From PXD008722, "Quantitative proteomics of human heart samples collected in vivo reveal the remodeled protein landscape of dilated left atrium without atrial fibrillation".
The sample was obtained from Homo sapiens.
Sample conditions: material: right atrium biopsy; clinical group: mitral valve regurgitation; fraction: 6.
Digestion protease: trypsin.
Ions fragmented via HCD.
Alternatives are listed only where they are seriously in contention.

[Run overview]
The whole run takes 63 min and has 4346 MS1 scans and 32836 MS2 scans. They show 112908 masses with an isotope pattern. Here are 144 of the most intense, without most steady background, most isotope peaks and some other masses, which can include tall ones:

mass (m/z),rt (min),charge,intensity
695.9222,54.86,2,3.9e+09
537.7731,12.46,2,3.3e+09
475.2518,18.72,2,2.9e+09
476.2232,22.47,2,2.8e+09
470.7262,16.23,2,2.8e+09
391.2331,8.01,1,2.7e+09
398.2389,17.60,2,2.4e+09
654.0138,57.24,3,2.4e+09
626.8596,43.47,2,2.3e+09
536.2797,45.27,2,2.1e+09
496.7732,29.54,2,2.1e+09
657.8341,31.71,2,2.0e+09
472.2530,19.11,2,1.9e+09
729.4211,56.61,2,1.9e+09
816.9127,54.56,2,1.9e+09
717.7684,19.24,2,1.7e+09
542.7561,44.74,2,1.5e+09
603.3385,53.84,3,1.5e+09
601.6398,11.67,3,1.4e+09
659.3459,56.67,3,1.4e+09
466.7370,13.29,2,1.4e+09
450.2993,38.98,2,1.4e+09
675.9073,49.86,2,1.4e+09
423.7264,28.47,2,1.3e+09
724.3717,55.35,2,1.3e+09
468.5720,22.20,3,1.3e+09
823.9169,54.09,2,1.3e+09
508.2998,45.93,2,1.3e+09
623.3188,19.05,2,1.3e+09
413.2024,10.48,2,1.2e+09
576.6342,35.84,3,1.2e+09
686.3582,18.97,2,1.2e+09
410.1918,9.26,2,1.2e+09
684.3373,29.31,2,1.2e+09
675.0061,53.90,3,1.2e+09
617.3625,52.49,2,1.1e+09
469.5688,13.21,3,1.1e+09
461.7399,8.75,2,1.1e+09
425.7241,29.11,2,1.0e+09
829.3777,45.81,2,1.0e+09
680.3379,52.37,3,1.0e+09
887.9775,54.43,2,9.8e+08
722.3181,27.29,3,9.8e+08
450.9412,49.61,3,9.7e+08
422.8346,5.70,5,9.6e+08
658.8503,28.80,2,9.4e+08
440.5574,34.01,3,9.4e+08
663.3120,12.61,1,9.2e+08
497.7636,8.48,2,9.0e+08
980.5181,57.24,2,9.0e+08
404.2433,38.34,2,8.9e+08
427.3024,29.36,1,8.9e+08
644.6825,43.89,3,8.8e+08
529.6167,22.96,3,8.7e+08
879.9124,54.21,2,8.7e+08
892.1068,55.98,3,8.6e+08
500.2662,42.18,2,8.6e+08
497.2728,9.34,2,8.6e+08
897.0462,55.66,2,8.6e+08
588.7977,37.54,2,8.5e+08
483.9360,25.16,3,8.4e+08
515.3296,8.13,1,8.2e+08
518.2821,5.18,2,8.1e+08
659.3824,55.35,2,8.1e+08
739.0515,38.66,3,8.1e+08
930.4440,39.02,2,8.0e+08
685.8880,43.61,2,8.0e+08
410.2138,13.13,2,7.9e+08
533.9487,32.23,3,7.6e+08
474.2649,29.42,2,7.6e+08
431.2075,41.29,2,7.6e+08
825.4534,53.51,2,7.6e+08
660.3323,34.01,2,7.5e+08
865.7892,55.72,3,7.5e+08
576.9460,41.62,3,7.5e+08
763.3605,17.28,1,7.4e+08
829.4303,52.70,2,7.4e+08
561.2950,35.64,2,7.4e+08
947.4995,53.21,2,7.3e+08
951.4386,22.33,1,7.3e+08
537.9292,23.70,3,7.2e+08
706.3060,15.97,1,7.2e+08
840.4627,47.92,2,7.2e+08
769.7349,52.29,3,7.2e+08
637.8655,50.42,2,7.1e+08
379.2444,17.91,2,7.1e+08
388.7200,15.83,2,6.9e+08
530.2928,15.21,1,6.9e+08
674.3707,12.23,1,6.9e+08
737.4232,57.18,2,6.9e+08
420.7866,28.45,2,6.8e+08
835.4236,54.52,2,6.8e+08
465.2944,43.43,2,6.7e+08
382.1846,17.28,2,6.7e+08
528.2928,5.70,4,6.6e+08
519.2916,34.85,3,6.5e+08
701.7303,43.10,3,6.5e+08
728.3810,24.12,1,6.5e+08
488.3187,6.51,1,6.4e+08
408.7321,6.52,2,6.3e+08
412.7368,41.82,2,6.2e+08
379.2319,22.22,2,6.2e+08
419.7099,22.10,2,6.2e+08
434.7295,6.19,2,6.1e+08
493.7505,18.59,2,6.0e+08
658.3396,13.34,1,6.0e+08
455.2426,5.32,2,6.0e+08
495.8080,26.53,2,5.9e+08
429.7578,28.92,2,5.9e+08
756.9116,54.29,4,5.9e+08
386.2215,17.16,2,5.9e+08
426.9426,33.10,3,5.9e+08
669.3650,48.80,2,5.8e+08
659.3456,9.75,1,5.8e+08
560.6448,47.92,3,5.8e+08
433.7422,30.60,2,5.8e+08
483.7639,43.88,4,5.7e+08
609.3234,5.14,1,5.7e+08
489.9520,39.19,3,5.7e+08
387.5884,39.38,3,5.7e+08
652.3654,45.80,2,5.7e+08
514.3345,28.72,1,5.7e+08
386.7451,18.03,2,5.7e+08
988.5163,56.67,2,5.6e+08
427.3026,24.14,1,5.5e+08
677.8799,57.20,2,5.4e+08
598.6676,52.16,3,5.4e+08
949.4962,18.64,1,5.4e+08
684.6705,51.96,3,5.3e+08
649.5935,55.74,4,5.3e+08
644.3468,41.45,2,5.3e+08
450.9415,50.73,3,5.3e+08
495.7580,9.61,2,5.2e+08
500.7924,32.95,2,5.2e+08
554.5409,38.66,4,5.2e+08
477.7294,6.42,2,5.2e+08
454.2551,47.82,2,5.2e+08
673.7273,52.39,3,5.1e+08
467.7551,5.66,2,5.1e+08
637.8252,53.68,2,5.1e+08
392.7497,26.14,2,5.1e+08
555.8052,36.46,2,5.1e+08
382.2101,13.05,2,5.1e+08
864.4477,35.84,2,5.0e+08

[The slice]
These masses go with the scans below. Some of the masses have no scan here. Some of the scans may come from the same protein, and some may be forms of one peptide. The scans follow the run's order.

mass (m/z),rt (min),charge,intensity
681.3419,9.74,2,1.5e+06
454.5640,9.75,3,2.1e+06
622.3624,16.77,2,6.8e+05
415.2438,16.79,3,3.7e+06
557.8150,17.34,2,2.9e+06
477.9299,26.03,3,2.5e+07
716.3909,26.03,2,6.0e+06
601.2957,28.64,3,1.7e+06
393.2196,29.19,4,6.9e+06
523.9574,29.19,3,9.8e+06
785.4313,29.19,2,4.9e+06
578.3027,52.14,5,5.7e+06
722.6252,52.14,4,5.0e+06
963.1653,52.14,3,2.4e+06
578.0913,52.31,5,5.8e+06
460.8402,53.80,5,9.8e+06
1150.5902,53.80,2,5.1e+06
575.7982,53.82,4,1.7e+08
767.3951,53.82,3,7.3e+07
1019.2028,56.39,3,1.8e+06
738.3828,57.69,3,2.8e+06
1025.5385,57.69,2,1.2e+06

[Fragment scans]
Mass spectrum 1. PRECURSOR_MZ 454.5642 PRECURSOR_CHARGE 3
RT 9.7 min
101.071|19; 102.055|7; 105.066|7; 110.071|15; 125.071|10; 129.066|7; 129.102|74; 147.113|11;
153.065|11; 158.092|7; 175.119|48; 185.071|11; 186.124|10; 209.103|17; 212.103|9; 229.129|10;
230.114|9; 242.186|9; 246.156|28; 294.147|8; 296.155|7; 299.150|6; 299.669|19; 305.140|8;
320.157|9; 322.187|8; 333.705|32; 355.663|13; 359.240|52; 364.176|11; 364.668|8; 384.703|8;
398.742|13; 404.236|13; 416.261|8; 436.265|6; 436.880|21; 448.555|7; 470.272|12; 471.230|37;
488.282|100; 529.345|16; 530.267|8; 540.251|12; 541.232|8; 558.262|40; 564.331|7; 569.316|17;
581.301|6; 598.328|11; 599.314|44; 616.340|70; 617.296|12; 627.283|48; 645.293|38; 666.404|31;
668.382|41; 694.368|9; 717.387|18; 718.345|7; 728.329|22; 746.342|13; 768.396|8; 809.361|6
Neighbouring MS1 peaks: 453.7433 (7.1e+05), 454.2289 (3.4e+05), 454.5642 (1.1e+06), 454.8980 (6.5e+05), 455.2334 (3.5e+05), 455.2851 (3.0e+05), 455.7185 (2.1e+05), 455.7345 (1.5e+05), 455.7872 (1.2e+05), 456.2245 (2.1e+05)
Call: QRADSSTQELAR
Assignment confidence: almost certain, 99%
From: Synaptopodin 2-like protein (SYNPO2L, Q9H987)
Peak labels: y4 at 488.282, y5 at 616.340, y3 at 359.240, b6-H2O at 627.283, y1 at 175.119, y5-NH3 at 599.314, b5 at 558.262, b6 at 645.293, b4 at 471.230, y2 at 246.156, b7-H2O at 728.329, a1 at 101.071, y5-H2O 2+ at 299.669, y6 at 717.387, b7 at 746.342, b5-H2O at 540.251, y4-H2O at 470.272, a6 at 617.296, y5-H2O at 598.328, y2-NH3 at 229.129, internal TQ at 230.114, internal TQ-H2O at 212.103, b5-NH3 at 541.232, b7-H2O 2+ at 364.668, a5 at 530.267, immonium E at 102.055, y1-NH3 at 158.092, prec-H2O 3+ at 448.555, a7 at 718.345

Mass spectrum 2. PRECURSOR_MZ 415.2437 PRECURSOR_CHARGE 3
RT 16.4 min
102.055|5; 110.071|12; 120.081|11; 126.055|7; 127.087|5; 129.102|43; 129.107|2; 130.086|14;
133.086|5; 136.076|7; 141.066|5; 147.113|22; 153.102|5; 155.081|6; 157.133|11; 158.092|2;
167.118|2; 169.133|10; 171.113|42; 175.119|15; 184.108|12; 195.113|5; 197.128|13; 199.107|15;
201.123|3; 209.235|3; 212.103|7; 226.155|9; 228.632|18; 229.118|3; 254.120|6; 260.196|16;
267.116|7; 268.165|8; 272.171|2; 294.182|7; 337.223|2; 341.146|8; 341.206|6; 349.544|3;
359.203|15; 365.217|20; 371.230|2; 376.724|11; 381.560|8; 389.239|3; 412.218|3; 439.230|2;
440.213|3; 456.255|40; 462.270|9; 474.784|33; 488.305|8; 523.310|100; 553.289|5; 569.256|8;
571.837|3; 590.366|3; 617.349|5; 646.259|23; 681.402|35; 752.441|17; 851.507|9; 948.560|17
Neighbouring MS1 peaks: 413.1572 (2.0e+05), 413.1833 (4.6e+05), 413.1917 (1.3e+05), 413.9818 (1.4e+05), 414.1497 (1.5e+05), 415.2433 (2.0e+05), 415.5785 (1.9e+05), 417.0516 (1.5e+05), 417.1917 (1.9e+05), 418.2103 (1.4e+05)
Call: TPPPVAPKPPSR
Assignment confidence: almost certain, 99%
From: Synaptopodin 2-like protein (SYNPO2L, Q9H987)
Peak labels: y10 2+ at 523.310, a2 at 171.113, y4 at 456.255, y6 at 681.402, y9 2+ at 474.784, internal PPVA at 365.217, y4 2+ at 228.632, y7 at 752.441, y9 at 948.560, y1 at 175.119, y3 at 359.203, b2 at 199.107, internal PV at 197.128, y7 2+ at 376.724, internal PV-CO at 169.133, internal PPPVA at 462.270, internal PK at 226.155, y8 at 851.507, y11 3+ at 381.560, a3 at 268.165, internal PPV at 294.182, y6 2+ at 341.206, internal PP at 195.113, internal PPVAPK at 590.366, y11 2+ at 571.837, internal PP-CO at 167.118, y1-NH3 at 158.092, y4-NH3 at 439.230

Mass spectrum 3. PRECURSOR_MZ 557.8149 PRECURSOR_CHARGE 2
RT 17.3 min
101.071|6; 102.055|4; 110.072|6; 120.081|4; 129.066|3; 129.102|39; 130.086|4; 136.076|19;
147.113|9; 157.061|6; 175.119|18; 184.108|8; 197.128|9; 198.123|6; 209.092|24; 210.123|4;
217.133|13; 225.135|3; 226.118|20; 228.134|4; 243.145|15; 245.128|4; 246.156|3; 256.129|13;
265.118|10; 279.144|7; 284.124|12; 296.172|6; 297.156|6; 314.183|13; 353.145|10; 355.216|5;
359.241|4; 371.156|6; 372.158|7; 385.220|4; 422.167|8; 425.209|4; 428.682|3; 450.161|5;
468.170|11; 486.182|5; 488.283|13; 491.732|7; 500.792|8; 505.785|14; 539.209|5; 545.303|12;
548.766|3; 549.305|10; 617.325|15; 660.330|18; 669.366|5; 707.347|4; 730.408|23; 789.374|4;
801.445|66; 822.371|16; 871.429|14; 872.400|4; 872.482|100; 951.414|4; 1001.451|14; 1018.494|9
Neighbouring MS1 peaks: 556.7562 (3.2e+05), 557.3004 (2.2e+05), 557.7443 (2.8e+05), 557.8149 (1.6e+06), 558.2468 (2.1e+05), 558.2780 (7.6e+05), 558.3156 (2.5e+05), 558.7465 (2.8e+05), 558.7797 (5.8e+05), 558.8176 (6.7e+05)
Call: NKAALEAIER
Assignment confidence: almost certain, 99%
From: Carnitine O-palmitoyltransferase 1, muscle isoform (CPT1B, Q92523)
Peak labels: y8 at 872.482, y7 at 801.445, y6 at 730.408, b2-NH3 at 226.118, y1 at 175.119, y5 at 617.325, b2 at 243.145, b3 at 314.183, y4 at 488.283, prec-NH3 2+ at 549.305, y9 2+ at 500.792, b3-H2O at 296.172, b3-NH3 at 297.156, b4 at 385.220, immonium E at 102.055, b2-H2O at 225.135

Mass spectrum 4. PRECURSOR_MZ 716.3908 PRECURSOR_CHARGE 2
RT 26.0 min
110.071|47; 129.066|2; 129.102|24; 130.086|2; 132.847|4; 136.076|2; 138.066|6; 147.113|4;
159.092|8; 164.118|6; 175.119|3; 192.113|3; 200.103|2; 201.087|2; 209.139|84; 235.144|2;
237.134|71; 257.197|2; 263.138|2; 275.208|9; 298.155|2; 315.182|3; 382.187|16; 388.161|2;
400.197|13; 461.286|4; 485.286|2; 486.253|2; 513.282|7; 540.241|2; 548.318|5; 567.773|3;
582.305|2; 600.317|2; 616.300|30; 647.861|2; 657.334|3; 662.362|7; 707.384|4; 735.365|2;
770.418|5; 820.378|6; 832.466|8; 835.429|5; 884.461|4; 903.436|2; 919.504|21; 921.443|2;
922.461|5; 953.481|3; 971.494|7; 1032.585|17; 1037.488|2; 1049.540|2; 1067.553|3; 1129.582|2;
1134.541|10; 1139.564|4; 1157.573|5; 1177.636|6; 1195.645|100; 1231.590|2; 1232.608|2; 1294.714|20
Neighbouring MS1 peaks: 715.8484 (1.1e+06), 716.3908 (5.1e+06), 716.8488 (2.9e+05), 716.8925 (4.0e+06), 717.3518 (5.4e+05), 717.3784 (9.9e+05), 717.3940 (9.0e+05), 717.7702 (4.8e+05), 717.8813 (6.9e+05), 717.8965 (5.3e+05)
Call: HVYLSGINSWKK
Assignment confidence: almost certain, 99%
From: Carnitine O-palmitoyltransferase 1, muscle isoform (CPT1B, Q92523)
Peak labels: y10 at 1195.645, a2 at 209.139, b2 at 237.134, immonium H at 110.071, y1-H2O at 129.102, y8 at 919.504, y11 at 1294.714, y9 at 1032.585, b3-H2O at 382.187, b3 at 400.197, y2 at 275.208, immonium W at 159.092, y7 at 832.466, b4 at 513.282, y5 at 662.362, b9 at 971.494, y10-H2O at 1177.636, b7 at 770.418, b10 at 1157.573, y4 at 548.318, prec-H2O 2+ at 707.384, y3 at 461.286, b8 at 884.461, y1 at 147.113, b10-H2O at 1139.564, b9-H2O at 953.481, internal WK at 315.182, b6 at 657.334, y1-NH3 at 130.086, internal VY at 263.138, a10 at 1129.582, b5 at 600.317, internal VY-CO at 235.144, a4 at 485.286, y2-H2O at 257.197, internal NSW at 388.161, y11 2+ at 647.861, b5-H2O at 582.305, immonium Y at 136.076, b9 2+ at 486.253
Looks chimeric with: GAAPPDSPVVYSDR, charge 2, m/z 715.85; its peaks: b2 at 129.066, y1 at 175.119, b3 at 200.103, y4 at 540.241, y7 at 835.429, y8 at 922.461, y9 at 1037.488, y10 at 1134.541, y11 at 1231.590

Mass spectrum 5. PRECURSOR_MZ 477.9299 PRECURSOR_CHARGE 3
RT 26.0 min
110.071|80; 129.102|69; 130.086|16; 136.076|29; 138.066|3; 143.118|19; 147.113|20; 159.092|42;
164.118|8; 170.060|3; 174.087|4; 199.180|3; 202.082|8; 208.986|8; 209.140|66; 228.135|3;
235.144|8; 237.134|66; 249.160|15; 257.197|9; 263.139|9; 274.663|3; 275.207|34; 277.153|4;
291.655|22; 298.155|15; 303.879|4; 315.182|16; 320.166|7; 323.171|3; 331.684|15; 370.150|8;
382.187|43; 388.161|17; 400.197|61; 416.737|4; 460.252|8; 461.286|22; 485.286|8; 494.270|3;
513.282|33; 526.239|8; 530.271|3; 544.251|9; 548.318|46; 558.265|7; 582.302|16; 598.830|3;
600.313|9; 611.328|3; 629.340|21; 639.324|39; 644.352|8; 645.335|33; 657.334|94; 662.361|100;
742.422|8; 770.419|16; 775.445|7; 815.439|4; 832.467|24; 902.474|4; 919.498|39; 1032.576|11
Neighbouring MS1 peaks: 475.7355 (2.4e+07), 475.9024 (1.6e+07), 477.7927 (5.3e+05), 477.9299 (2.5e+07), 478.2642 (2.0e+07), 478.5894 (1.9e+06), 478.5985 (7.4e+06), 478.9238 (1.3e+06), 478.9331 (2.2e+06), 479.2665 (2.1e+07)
Same neutral mass as scan 4, in a different charge state and at about the same time. The peaks in common include that scan's y1, y2, y3, y4, y5, y7, y8 and y9.
Call: HVYLSGINSWKK
Assignment confidence: almost certain, 99%
From: Carnitine O-palmitoyltransferase 1, muscle isoform (CPT1B, Q92523)
Peak labels: y5 at 662.361, b6 at 657.334, immonium H at 110.071, y1-H2O at 129.102, a2 at 209.140, b2 at 237.134, b3 at 400.197, y4 at 548.318, b3-H2O at 382.187, immonium W at 159.092, y8 at 919.498, b6-H2O at 639.324, y2 at 275.207, y5-NH3 at 645.335, b4 at 513.282, immonium Y at 136.076, y7 at 832.467, b5-H2O 2+ at 291.655, y3 at 461.286, a6 at 629.340, y1 at 147.113, internal NSW at 388.161, b7 at 770.419, y1-NH3 at 130.086, b5-H2O at 582.302, internal WK at 315.182, internal YL-CO at 249.160, y5 2+ at 331.684, y9 at 1032.576, y2-H2O at 257.197, internal VY at 263.139, b5 at 600.313, internal VY-CO at 235.144, a4 at 485.286, internal NSW-H2O at 370.150, y8 2+ at 460.252, internal NS at 202.082, a7 at 742.422, y5-H2O at 644.352, b6-H2O 2+ at 320.166, y6 at 775.445, y7-NH3 at 815.439, y7 2+ at 416.737, internal NS-CO at 174.087, internal YL at 277.153, y8-NH3 at 902.474, y5-NH3 2+ at 323.171, y4 2+ at 274.663, internal IN at 228.135

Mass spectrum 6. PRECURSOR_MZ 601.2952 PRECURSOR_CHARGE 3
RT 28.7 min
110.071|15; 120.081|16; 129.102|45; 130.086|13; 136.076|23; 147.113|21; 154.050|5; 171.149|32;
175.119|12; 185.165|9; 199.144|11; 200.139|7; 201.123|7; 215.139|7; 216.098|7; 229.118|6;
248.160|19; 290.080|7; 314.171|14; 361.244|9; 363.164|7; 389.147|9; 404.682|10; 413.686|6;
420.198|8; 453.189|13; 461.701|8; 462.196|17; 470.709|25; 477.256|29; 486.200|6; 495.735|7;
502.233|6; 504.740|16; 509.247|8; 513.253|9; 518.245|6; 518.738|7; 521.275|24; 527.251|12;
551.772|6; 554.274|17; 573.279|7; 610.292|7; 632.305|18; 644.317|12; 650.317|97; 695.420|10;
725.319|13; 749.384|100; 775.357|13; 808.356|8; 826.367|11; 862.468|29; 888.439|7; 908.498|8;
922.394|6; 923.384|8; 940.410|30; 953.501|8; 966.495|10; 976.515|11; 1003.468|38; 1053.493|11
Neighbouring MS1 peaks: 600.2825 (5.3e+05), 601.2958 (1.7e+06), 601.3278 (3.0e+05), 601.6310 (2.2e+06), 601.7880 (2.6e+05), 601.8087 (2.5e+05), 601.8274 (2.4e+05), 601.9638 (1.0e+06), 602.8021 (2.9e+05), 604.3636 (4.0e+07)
Call: DGKHATDTNLVEC(cam)LTK
Assignment confidence: almost certain, 99%
From: Ankyrin-2 (ANK2, Q01484)
Peak labels: y6 at 749.384, y5 at 650.317, y1-H2O at 129.102, b9 at 940.410, y7 at 862.468, b9 2+ at 470.709, y4 at 521.275, y1 at 147.113, y2 at 248.160, y5-H2O at 632.305, b9-NH3 2+ at 462.196, immonium H at 110.071, y1-NH3 at 130.086, b7 at 725.319, b10 2+ at 527.251, y8 at 976.515, b10 at 1053.493, b8 at 826.367, b8-H2O 2+ at 404.682, y3 at 361.244, internal VEC(cam) at 389.147, b9-NH3 at 923.384, b4-H2O at 420.198, b5 at 509.247, b8-H2O at 808.356, b9-H2O 2+ at 461.701, b10-NH3 2+ at 518.738, internal TN at 216.098, internal LT at 215.139, internal EC(cam) at 290.080, internal VE-CO at 201.123, b7 2+ at 363.164, b6 at 610.292, internal LVEC(cam) at 502.233, b8 2+ at 413.686, b9-H2O at 922.394, b10-H2O 2+ at 518.245, internal VE at 229.118

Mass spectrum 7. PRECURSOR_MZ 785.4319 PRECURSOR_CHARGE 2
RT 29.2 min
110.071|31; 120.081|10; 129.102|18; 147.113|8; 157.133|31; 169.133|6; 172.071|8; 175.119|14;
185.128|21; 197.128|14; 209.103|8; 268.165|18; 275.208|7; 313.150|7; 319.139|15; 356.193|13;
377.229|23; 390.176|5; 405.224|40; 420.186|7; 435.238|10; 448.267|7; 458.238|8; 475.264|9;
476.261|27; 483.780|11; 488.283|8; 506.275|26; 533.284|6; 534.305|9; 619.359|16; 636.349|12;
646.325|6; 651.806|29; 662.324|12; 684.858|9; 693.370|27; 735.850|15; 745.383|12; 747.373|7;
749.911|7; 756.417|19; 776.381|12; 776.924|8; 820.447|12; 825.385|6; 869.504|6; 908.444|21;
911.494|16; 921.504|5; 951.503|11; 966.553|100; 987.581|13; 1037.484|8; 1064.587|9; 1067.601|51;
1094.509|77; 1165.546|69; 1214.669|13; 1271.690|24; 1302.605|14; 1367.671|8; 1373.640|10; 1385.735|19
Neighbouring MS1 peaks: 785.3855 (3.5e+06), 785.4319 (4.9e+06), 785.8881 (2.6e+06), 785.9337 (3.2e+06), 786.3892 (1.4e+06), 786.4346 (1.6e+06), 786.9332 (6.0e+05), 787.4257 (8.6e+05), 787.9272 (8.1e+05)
Call: ALNGFTPLHIAC(cam)KK
Assignment confidence: almost certain, 99%
From: Ankyrin-2 (ANK2, Q01484) (or a close relative)
Peak labels: y8 at 966.553, y9 at 1067.601, a2 at 157.133, immonium H at 110.071, y12 2+ at 693.370, y4 at 506.275, y11 at 1271.690, b2 at 185.128, y12 at 1385.735, y6 at 756.417, y1-H2O at 129.102, y5 at 619.359, internal NGF at 319.139, b4 at 356.193, y10 at 1214.669, y11 2+ at 636.349, y8 2+ at 483.780, b9 at 951.503, immonium F at 120.081, y3 at 435.238, y12-NH3 2+ at 684.858, y8-NH3 2+ at 475.264, y9 2+ at 534.305, b10 at 1064.587, prec-NH3 2+ at 776.924, y1 at 147.113, internal NG at 172.071, y2 at 275.208, y13 2+ at 749.911, internal NGFT at 420.186, y7 at 869.504

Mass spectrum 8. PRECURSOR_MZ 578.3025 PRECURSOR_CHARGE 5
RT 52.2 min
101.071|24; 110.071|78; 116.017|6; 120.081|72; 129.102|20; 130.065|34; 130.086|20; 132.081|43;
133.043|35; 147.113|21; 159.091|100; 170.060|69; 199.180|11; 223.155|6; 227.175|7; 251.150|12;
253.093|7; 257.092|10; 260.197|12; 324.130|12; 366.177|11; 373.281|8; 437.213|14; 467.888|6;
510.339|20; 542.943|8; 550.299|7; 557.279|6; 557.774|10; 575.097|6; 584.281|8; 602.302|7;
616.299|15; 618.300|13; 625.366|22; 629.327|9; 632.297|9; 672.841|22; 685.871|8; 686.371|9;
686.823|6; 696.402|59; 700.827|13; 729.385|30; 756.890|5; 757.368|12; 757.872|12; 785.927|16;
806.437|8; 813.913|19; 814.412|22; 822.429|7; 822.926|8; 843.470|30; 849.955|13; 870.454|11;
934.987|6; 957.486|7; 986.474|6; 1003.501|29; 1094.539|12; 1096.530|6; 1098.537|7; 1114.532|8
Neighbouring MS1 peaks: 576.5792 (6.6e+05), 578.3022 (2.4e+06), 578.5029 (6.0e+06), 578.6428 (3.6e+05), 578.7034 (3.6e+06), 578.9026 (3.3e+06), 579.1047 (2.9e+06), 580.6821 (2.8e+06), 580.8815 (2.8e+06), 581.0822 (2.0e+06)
Call: WSTIDRWPTHHLLIQC(cam)FADHILK
Assignment confidence: highly likely, 90%
From: Ferrochelatase, mitochondrial (FECH, P22830)
Peak labels: immonium W at 159.091, immonium H at 110.071, immonium F at 120.081, y6 at 696.402, immonium C(cam) at 133.043, y7 at 843.470, y8 at 1003.501, immonium Q at 101.071, y5 at 625.366, b13-NH3 2+ isotope at 814.412, y1 at 147.113, y1-NH3 at 130.086, y1-H2O at 129.102, y4 at 510.339, b13-NH3 2+ at 813.913, internal ADHI at 437.213, b11-NH3 2+ at 700.827, b12-NH3 2+ isotope at 757.872, internal ADH at 324.130, b12-NH3 2+ at 757.368, internal HL at 251.150, y2 at 260.197, internal LL-CO at 199.180, b14-NH3 2+ at 870.454, internal DHI at 366.177, y9-NH3 2+ at 557.774, b10-NH3 2+ at 632.297, y9-NH3 at 1114.532, b13 2+ isotope at 822.926, y3 at 373.281, internal LL at 227.175, internal DH at 253.093, b13 2+ at 822.429, y9-H2O 2+ at 557.279, y8-NH3 at 986.474, internal HL-CO at 223.155

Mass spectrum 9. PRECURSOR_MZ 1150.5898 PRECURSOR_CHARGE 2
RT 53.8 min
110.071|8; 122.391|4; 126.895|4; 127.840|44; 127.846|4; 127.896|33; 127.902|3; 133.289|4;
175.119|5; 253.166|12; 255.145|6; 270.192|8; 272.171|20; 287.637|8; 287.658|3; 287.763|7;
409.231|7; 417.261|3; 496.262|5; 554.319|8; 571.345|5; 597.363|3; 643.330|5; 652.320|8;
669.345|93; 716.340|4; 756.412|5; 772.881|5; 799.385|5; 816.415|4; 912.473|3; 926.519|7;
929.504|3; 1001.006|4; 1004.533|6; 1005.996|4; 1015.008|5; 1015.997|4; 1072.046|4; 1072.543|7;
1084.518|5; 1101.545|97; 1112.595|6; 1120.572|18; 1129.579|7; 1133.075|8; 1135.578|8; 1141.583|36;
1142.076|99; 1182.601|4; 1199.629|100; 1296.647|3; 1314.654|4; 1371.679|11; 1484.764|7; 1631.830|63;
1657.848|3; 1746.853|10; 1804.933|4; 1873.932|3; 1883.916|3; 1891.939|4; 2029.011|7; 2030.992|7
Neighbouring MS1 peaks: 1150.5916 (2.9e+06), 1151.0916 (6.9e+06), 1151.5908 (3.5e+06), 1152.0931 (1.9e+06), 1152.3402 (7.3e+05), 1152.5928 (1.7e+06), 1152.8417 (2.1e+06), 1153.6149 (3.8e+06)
Call: IRFHDFLGDSWGILFSHPR
Assignment confidence: almost certain, 99%
From: Peroxiredoxin-6 (PRDX6, P30041)
Peak labels: y10 at 1199.629, prec-NH3 2+ at 1142.076, b9 at 1101.545, b5 at 669.345, y14 at 1631.830, prec-H2O 2+ at 1141.583, y2 at 272.171, b2-NH3 at 253.166, y12 at 1371.679, y15 at 1746.853, b4 at 554.319, b2 at 270.192, b5-NH3 at 652.320, immonium H at 110.071, b17 at 2029.011, y17 at 2030.992, y13 at 1484.764, y3 at 409.231, y8 at 926.519, y2-NH3 at 255.145, y9 at 1112.595, y1 at 175.119, b9-NH3 at 1084.518, y5 at 643.330, y6 at 756.412, y4 at 496.262, b6-NH3 at 799.385, b17 2+ at 1015.008, b13 2+ at 772.881, b16 at 1891.939, y11 at 1314.654, y17 2+ at 1015.997, y10-NH3 at 1182.601, b17-H2O 2+ at 1005.996, b6 at 816.415, b12 2+ at 716.340, y16 at 1883.916, b14 at 1657.848, b7 at 929.504, b7-NH3 at 912.473, b3 at 417.261, b16-H2O at 1873.932, y11-H2O at 1296.647

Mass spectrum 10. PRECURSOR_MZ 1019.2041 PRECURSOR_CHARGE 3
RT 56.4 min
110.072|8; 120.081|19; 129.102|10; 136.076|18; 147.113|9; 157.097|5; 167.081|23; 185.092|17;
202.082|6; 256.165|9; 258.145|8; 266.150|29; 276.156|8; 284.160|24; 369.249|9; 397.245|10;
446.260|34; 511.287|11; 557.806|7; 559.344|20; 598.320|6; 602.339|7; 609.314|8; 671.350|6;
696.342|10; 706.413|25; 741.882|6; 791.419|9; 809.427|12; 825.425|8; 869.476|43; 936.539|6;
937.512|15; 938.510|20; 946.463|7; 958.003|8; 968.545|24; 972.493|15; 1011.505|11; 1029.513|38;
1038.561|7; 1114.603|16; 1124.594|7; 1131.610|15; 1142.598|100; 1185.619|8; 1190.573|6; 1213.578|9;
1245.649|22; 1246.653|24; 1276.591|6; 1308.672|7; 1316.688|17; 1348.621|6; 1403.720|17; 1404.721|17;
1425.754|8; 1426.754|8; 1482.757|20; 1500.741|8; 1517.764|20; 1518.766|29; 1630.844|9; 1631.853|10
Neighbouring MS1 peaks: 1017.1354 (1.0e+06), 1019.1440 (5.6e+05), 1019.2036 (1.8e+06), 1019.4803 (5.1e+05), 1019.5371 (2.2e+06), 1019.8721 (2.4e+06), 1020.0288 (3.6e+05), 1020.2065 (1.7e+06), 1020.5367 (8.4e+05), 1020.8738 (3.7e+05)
Call: GFPVAHSIYGIPSVINSANYVYFLGLEK
Assignment confidence: almost certain, 99%
From: Geranylgeranyl pyrophosphate synthase (GGPS1, O95749)
Peak labels: b11 at 1142.598, y7 at 869.476, b10 at 1029.513, y4 at 446.260, internal PSV-H2O at 266.150, y13 isotope at 1518.766, y6 at 706.413, y8 at 968.545, y10 isotope at 1246.653, internal PSV at 284.160, internal PS-H2O at 167.081, y10 at 1245.649, y13 at 1517.764, y5 at 559.344, immonium F at 120.081, immonium Y at 136.076, y12 isotope at 1404.721, y12 at 1403.720, internal PS at 185.092, y11 at 1316.688, a11 at 1114.603, b9 at 972.493, y9 at 1131.610, b8 at 809.427, b10-H2O at 1011.505, internal PSVIN at 511.287, y14 isotope at 1631.853, internal IPSV at 397.245, y1-H2O at 129.102, b7 at 696.342, y14 at 1630.844, b8-H2O at 791.419, y1 at 147.113, y2 at 276.156, y13-NH3 at 1500.741, b14 isotope at 1426.754, b14 at 1425.754, b6 at 609.314, immonium H at 110.072, y2-H2O at 258.145, b11-H2O at 1124.594, b13-H2O at 1308.672, internal PSVINS at 598.320, internal NS at 202.082, internal PS-CO at 157.097

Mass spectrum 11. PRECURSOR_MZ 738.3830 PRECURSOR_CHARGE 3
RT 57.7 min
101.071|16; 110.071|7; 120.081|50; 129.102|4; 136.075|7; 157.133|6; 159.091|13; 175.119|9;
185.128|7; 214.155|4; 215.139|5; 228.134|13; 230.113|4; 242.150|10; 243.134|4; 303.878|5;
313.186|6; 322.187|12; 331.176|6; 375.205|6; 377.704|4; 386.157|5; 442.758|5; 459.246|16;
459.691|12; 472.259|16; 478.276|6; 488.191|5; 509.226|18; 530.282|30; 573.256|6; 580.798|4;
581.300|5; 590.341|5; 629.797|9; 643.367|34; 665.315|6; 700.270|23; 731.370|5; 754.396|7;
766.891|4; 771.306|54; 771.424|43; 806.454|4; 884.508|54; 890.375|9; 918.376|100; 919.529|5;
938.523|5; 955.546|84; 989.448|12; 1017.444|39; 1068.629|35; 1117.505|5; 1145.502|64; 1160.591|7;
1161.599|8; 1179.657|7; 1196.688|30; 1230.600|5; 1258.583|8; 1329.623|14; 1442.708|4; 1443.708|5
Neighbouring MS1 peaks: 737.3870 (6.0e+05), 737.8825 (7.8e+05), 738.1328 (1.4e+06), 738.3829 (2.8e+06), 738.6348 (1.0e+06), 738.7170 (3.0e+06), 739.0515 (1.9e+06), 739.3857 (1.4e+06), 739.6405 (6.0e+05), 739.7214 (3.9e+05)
Call: C(pyrocam)RTSPDAFVQIALQLAHFR
Assignment confidence: more likely than not, 70%
Not ruled out: other (less likely, 30%)
From: Carnitine O-palmitoyltransferase 1, muscle isoform (CPT1B, Q92523), if the peptide is right
Peak labels: b8 at 918.376, y8 at 955.546, b10 at 1145.502, b7 at 771.306, y7 at 884.508, immonium F at 120.081, y6 at 771.424, b9 at 1017.444, y9 at 1068.629, y5 at 643.367, y10 at 1196.688, y4 at 530.282, b6 at 700.270, b9 2+ at 509.226, immonium Q at 101.071, y3 at 459.246, b12 at 1329.623, internal VQ at 228.134, y2 at 322.187, b8 2+ at 459.691, a9 at 989.448, internal QI at 242.150, b11 2+ at 629.797, a8 at 890.375, y1 at 175.119, b11 at 1258.583, immonium H at 110.071, internal IA at 185.128, y10-NH3 at 1179.657, y6-NH3 at 754.396, b10 2+ at 573.256, internal FVQ at 375.205, b12 2+ at 665.315, y8 2+ at 478.276, internal IA-CO at 157.133, internal QIA at 313.186, y7 2+ at 442.758, b7 2+ at 386.157, y8-NH3 at 938.523, b13 isotope at 1443.708, a10 at 1117.505, b4 at 488.191, internal QI-CO at 214.155, b13 at 1442.708, y6-NH3 2+ at 377.704

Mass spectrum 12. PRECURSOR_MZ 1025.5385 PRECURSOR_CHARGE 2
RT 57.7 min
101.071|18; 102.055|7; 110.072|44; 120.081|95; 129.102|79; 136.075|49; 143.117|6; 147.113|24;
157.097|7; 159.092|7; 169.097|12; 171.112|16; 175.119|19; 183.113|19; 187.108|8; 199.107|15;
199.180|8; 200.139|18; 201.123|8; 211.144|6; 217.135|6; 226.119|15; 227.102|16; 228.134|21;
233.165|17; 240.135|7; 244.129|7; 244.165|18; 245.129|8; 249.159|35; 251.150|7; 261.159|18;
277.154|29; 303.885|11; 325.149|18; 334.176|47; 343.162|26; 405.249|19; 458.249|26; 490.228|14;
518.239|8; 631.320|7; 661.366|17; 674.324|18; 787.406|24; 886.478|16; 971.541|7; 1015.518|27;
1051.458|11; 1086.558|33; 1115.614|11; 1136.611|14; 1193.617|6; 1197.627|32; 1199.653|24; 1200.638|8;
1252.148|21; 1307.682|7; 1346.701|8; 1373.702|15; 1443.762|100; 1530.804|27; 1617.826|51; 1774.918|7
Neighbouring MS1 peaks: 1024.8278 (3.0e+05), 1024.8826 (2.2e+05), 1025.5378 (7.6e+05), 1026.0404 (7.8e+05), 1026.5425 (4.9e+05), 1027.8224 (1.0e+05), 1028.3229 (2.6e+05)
Call: YLGVSSPFLAEVLSEPWR
Assignment confidence: almost certain, 99%
From: Carnitine O-palmitoyltransferase 1, muscle isoform (CPT1B, Q92523)
Peak labels: y12 at 1443.762, immonium F at 120.081, internal GV-CO at 129.102, y14 at 1617.826, immonium Y at 136.075, b3 at 334.176, a2 at 249.159, y9 at 1086.558, b2 at 277.154, y13 at 1530.804, y8 at 1015.518, y3 at 458.249, y10 at 1199.653, y6 at 787.406, y1 at 175.119, internal LS-H2O at 183.113, internal FL at 261.159, y5 at 674.324, internal FL-CO at 233.165, y7 at 886.478, internal EP at 227.102, internal LG at 171.112, internal EP-CO at 199.107, internal GVS-H2O at 226.119, internal VS-H2O at 169.097, internal LS at 201.123, y11 at 1346.701, internal PF at 245.129, internal VS at 187.108, internal GV at 157.097, immonium W at 159.092, internal GVS at 244.129, immonium E at 102.055, internal PF-CO at 217.135, internal LG-CO at 143.117

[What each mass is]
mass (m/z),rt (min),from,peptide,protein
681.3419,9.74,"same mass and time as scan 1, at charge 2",QRADSSTQELAR,SYNPO2L
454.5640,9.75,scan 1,QRADSSTQELAR,SYNPO2L
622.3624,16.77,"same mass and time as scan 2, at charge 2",TPPPVAPKPPSR,SYNPO2L
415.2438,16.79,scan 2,TPPPVAPKPPSR,SYNPO2L
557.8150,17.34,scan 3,NKAALEAIER,CPT1B
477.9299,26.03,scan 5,HVYLSGINSWKK,CPT1B
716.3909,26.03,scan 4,HVYLSGINSWKK,CPT1B
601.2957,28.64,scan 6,DGKHATDTNLVEC(cam)LTK,ANK2
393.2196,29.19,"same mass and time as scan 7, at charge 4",ALNGFTPLHIAC(cam)KK,ANK2 (or a close relative)
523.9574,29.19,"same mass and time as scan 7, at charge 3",ALNGFTPLHIAC(cam)KK,ANK2 (or a close relative)
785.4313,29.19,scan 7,ALNGFTPLHIAC(cam)KK,ANK2 (or a close relative)
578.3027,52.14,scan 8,WSTIDRWPTHHLLIQC(cam)FADHILK,FECH
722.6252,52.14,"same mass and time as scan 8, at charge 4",WSTIDRWPTHHLLIQC(cam)FADHILK,FECH
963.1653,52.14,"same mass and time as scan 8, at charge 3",WSTIDRWPTHHLLIQC(cam)FADHILK,FECH
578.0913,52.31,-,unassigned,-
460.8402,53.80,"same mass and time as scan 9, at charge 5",IRFHDFLGDSWGILFSHPR,PRDX6
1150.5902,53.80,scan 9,IRFHDFLGDSWGILFSHPR,PRDX6
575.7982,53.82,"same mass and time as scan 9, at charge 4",IRFHDFLGDSWGILFSHPR,PRDX6
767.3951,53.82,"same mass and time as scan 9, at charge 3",IRFHDFLGDSWGILFSHPR,PRDX6
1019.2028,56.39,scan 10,GFPVAHSIYGIPSVINSANYVYFLGLEK,GGPS1
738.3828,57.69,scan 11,C(pyrocam)RTSPDAFVQIALQLAHFR (uncertain),"CPT1B, if the peptide is right"
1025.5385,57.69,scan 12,YLGVSSPFLAEVLSEPWR,CPT1B

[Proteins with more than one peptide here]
- Scans 1 and 2: 2 peptides of Synaptopodin 2-like protein (SYNPO2L, Q9H987). These scans cover residues 396-407 and 721-732 of its 977 residues.
- Scans 3, 4, 5 and 12: 3 peptides of Carnitine O-palmitoyltransferase 1, muscle isoform (CPT1B, Q92523). These scans cover residues 30-41, 405-414 and 666-683 of its 772 residues. Scan 11 may belong here too.
- Scans 6 and 7: 2 peptides of Ankyrin-2 (ANK2, Q01484). These scans cover residues 395-408 and 3624-3639 of its 3957 residues. 1 of the peptides could also come from a close relative.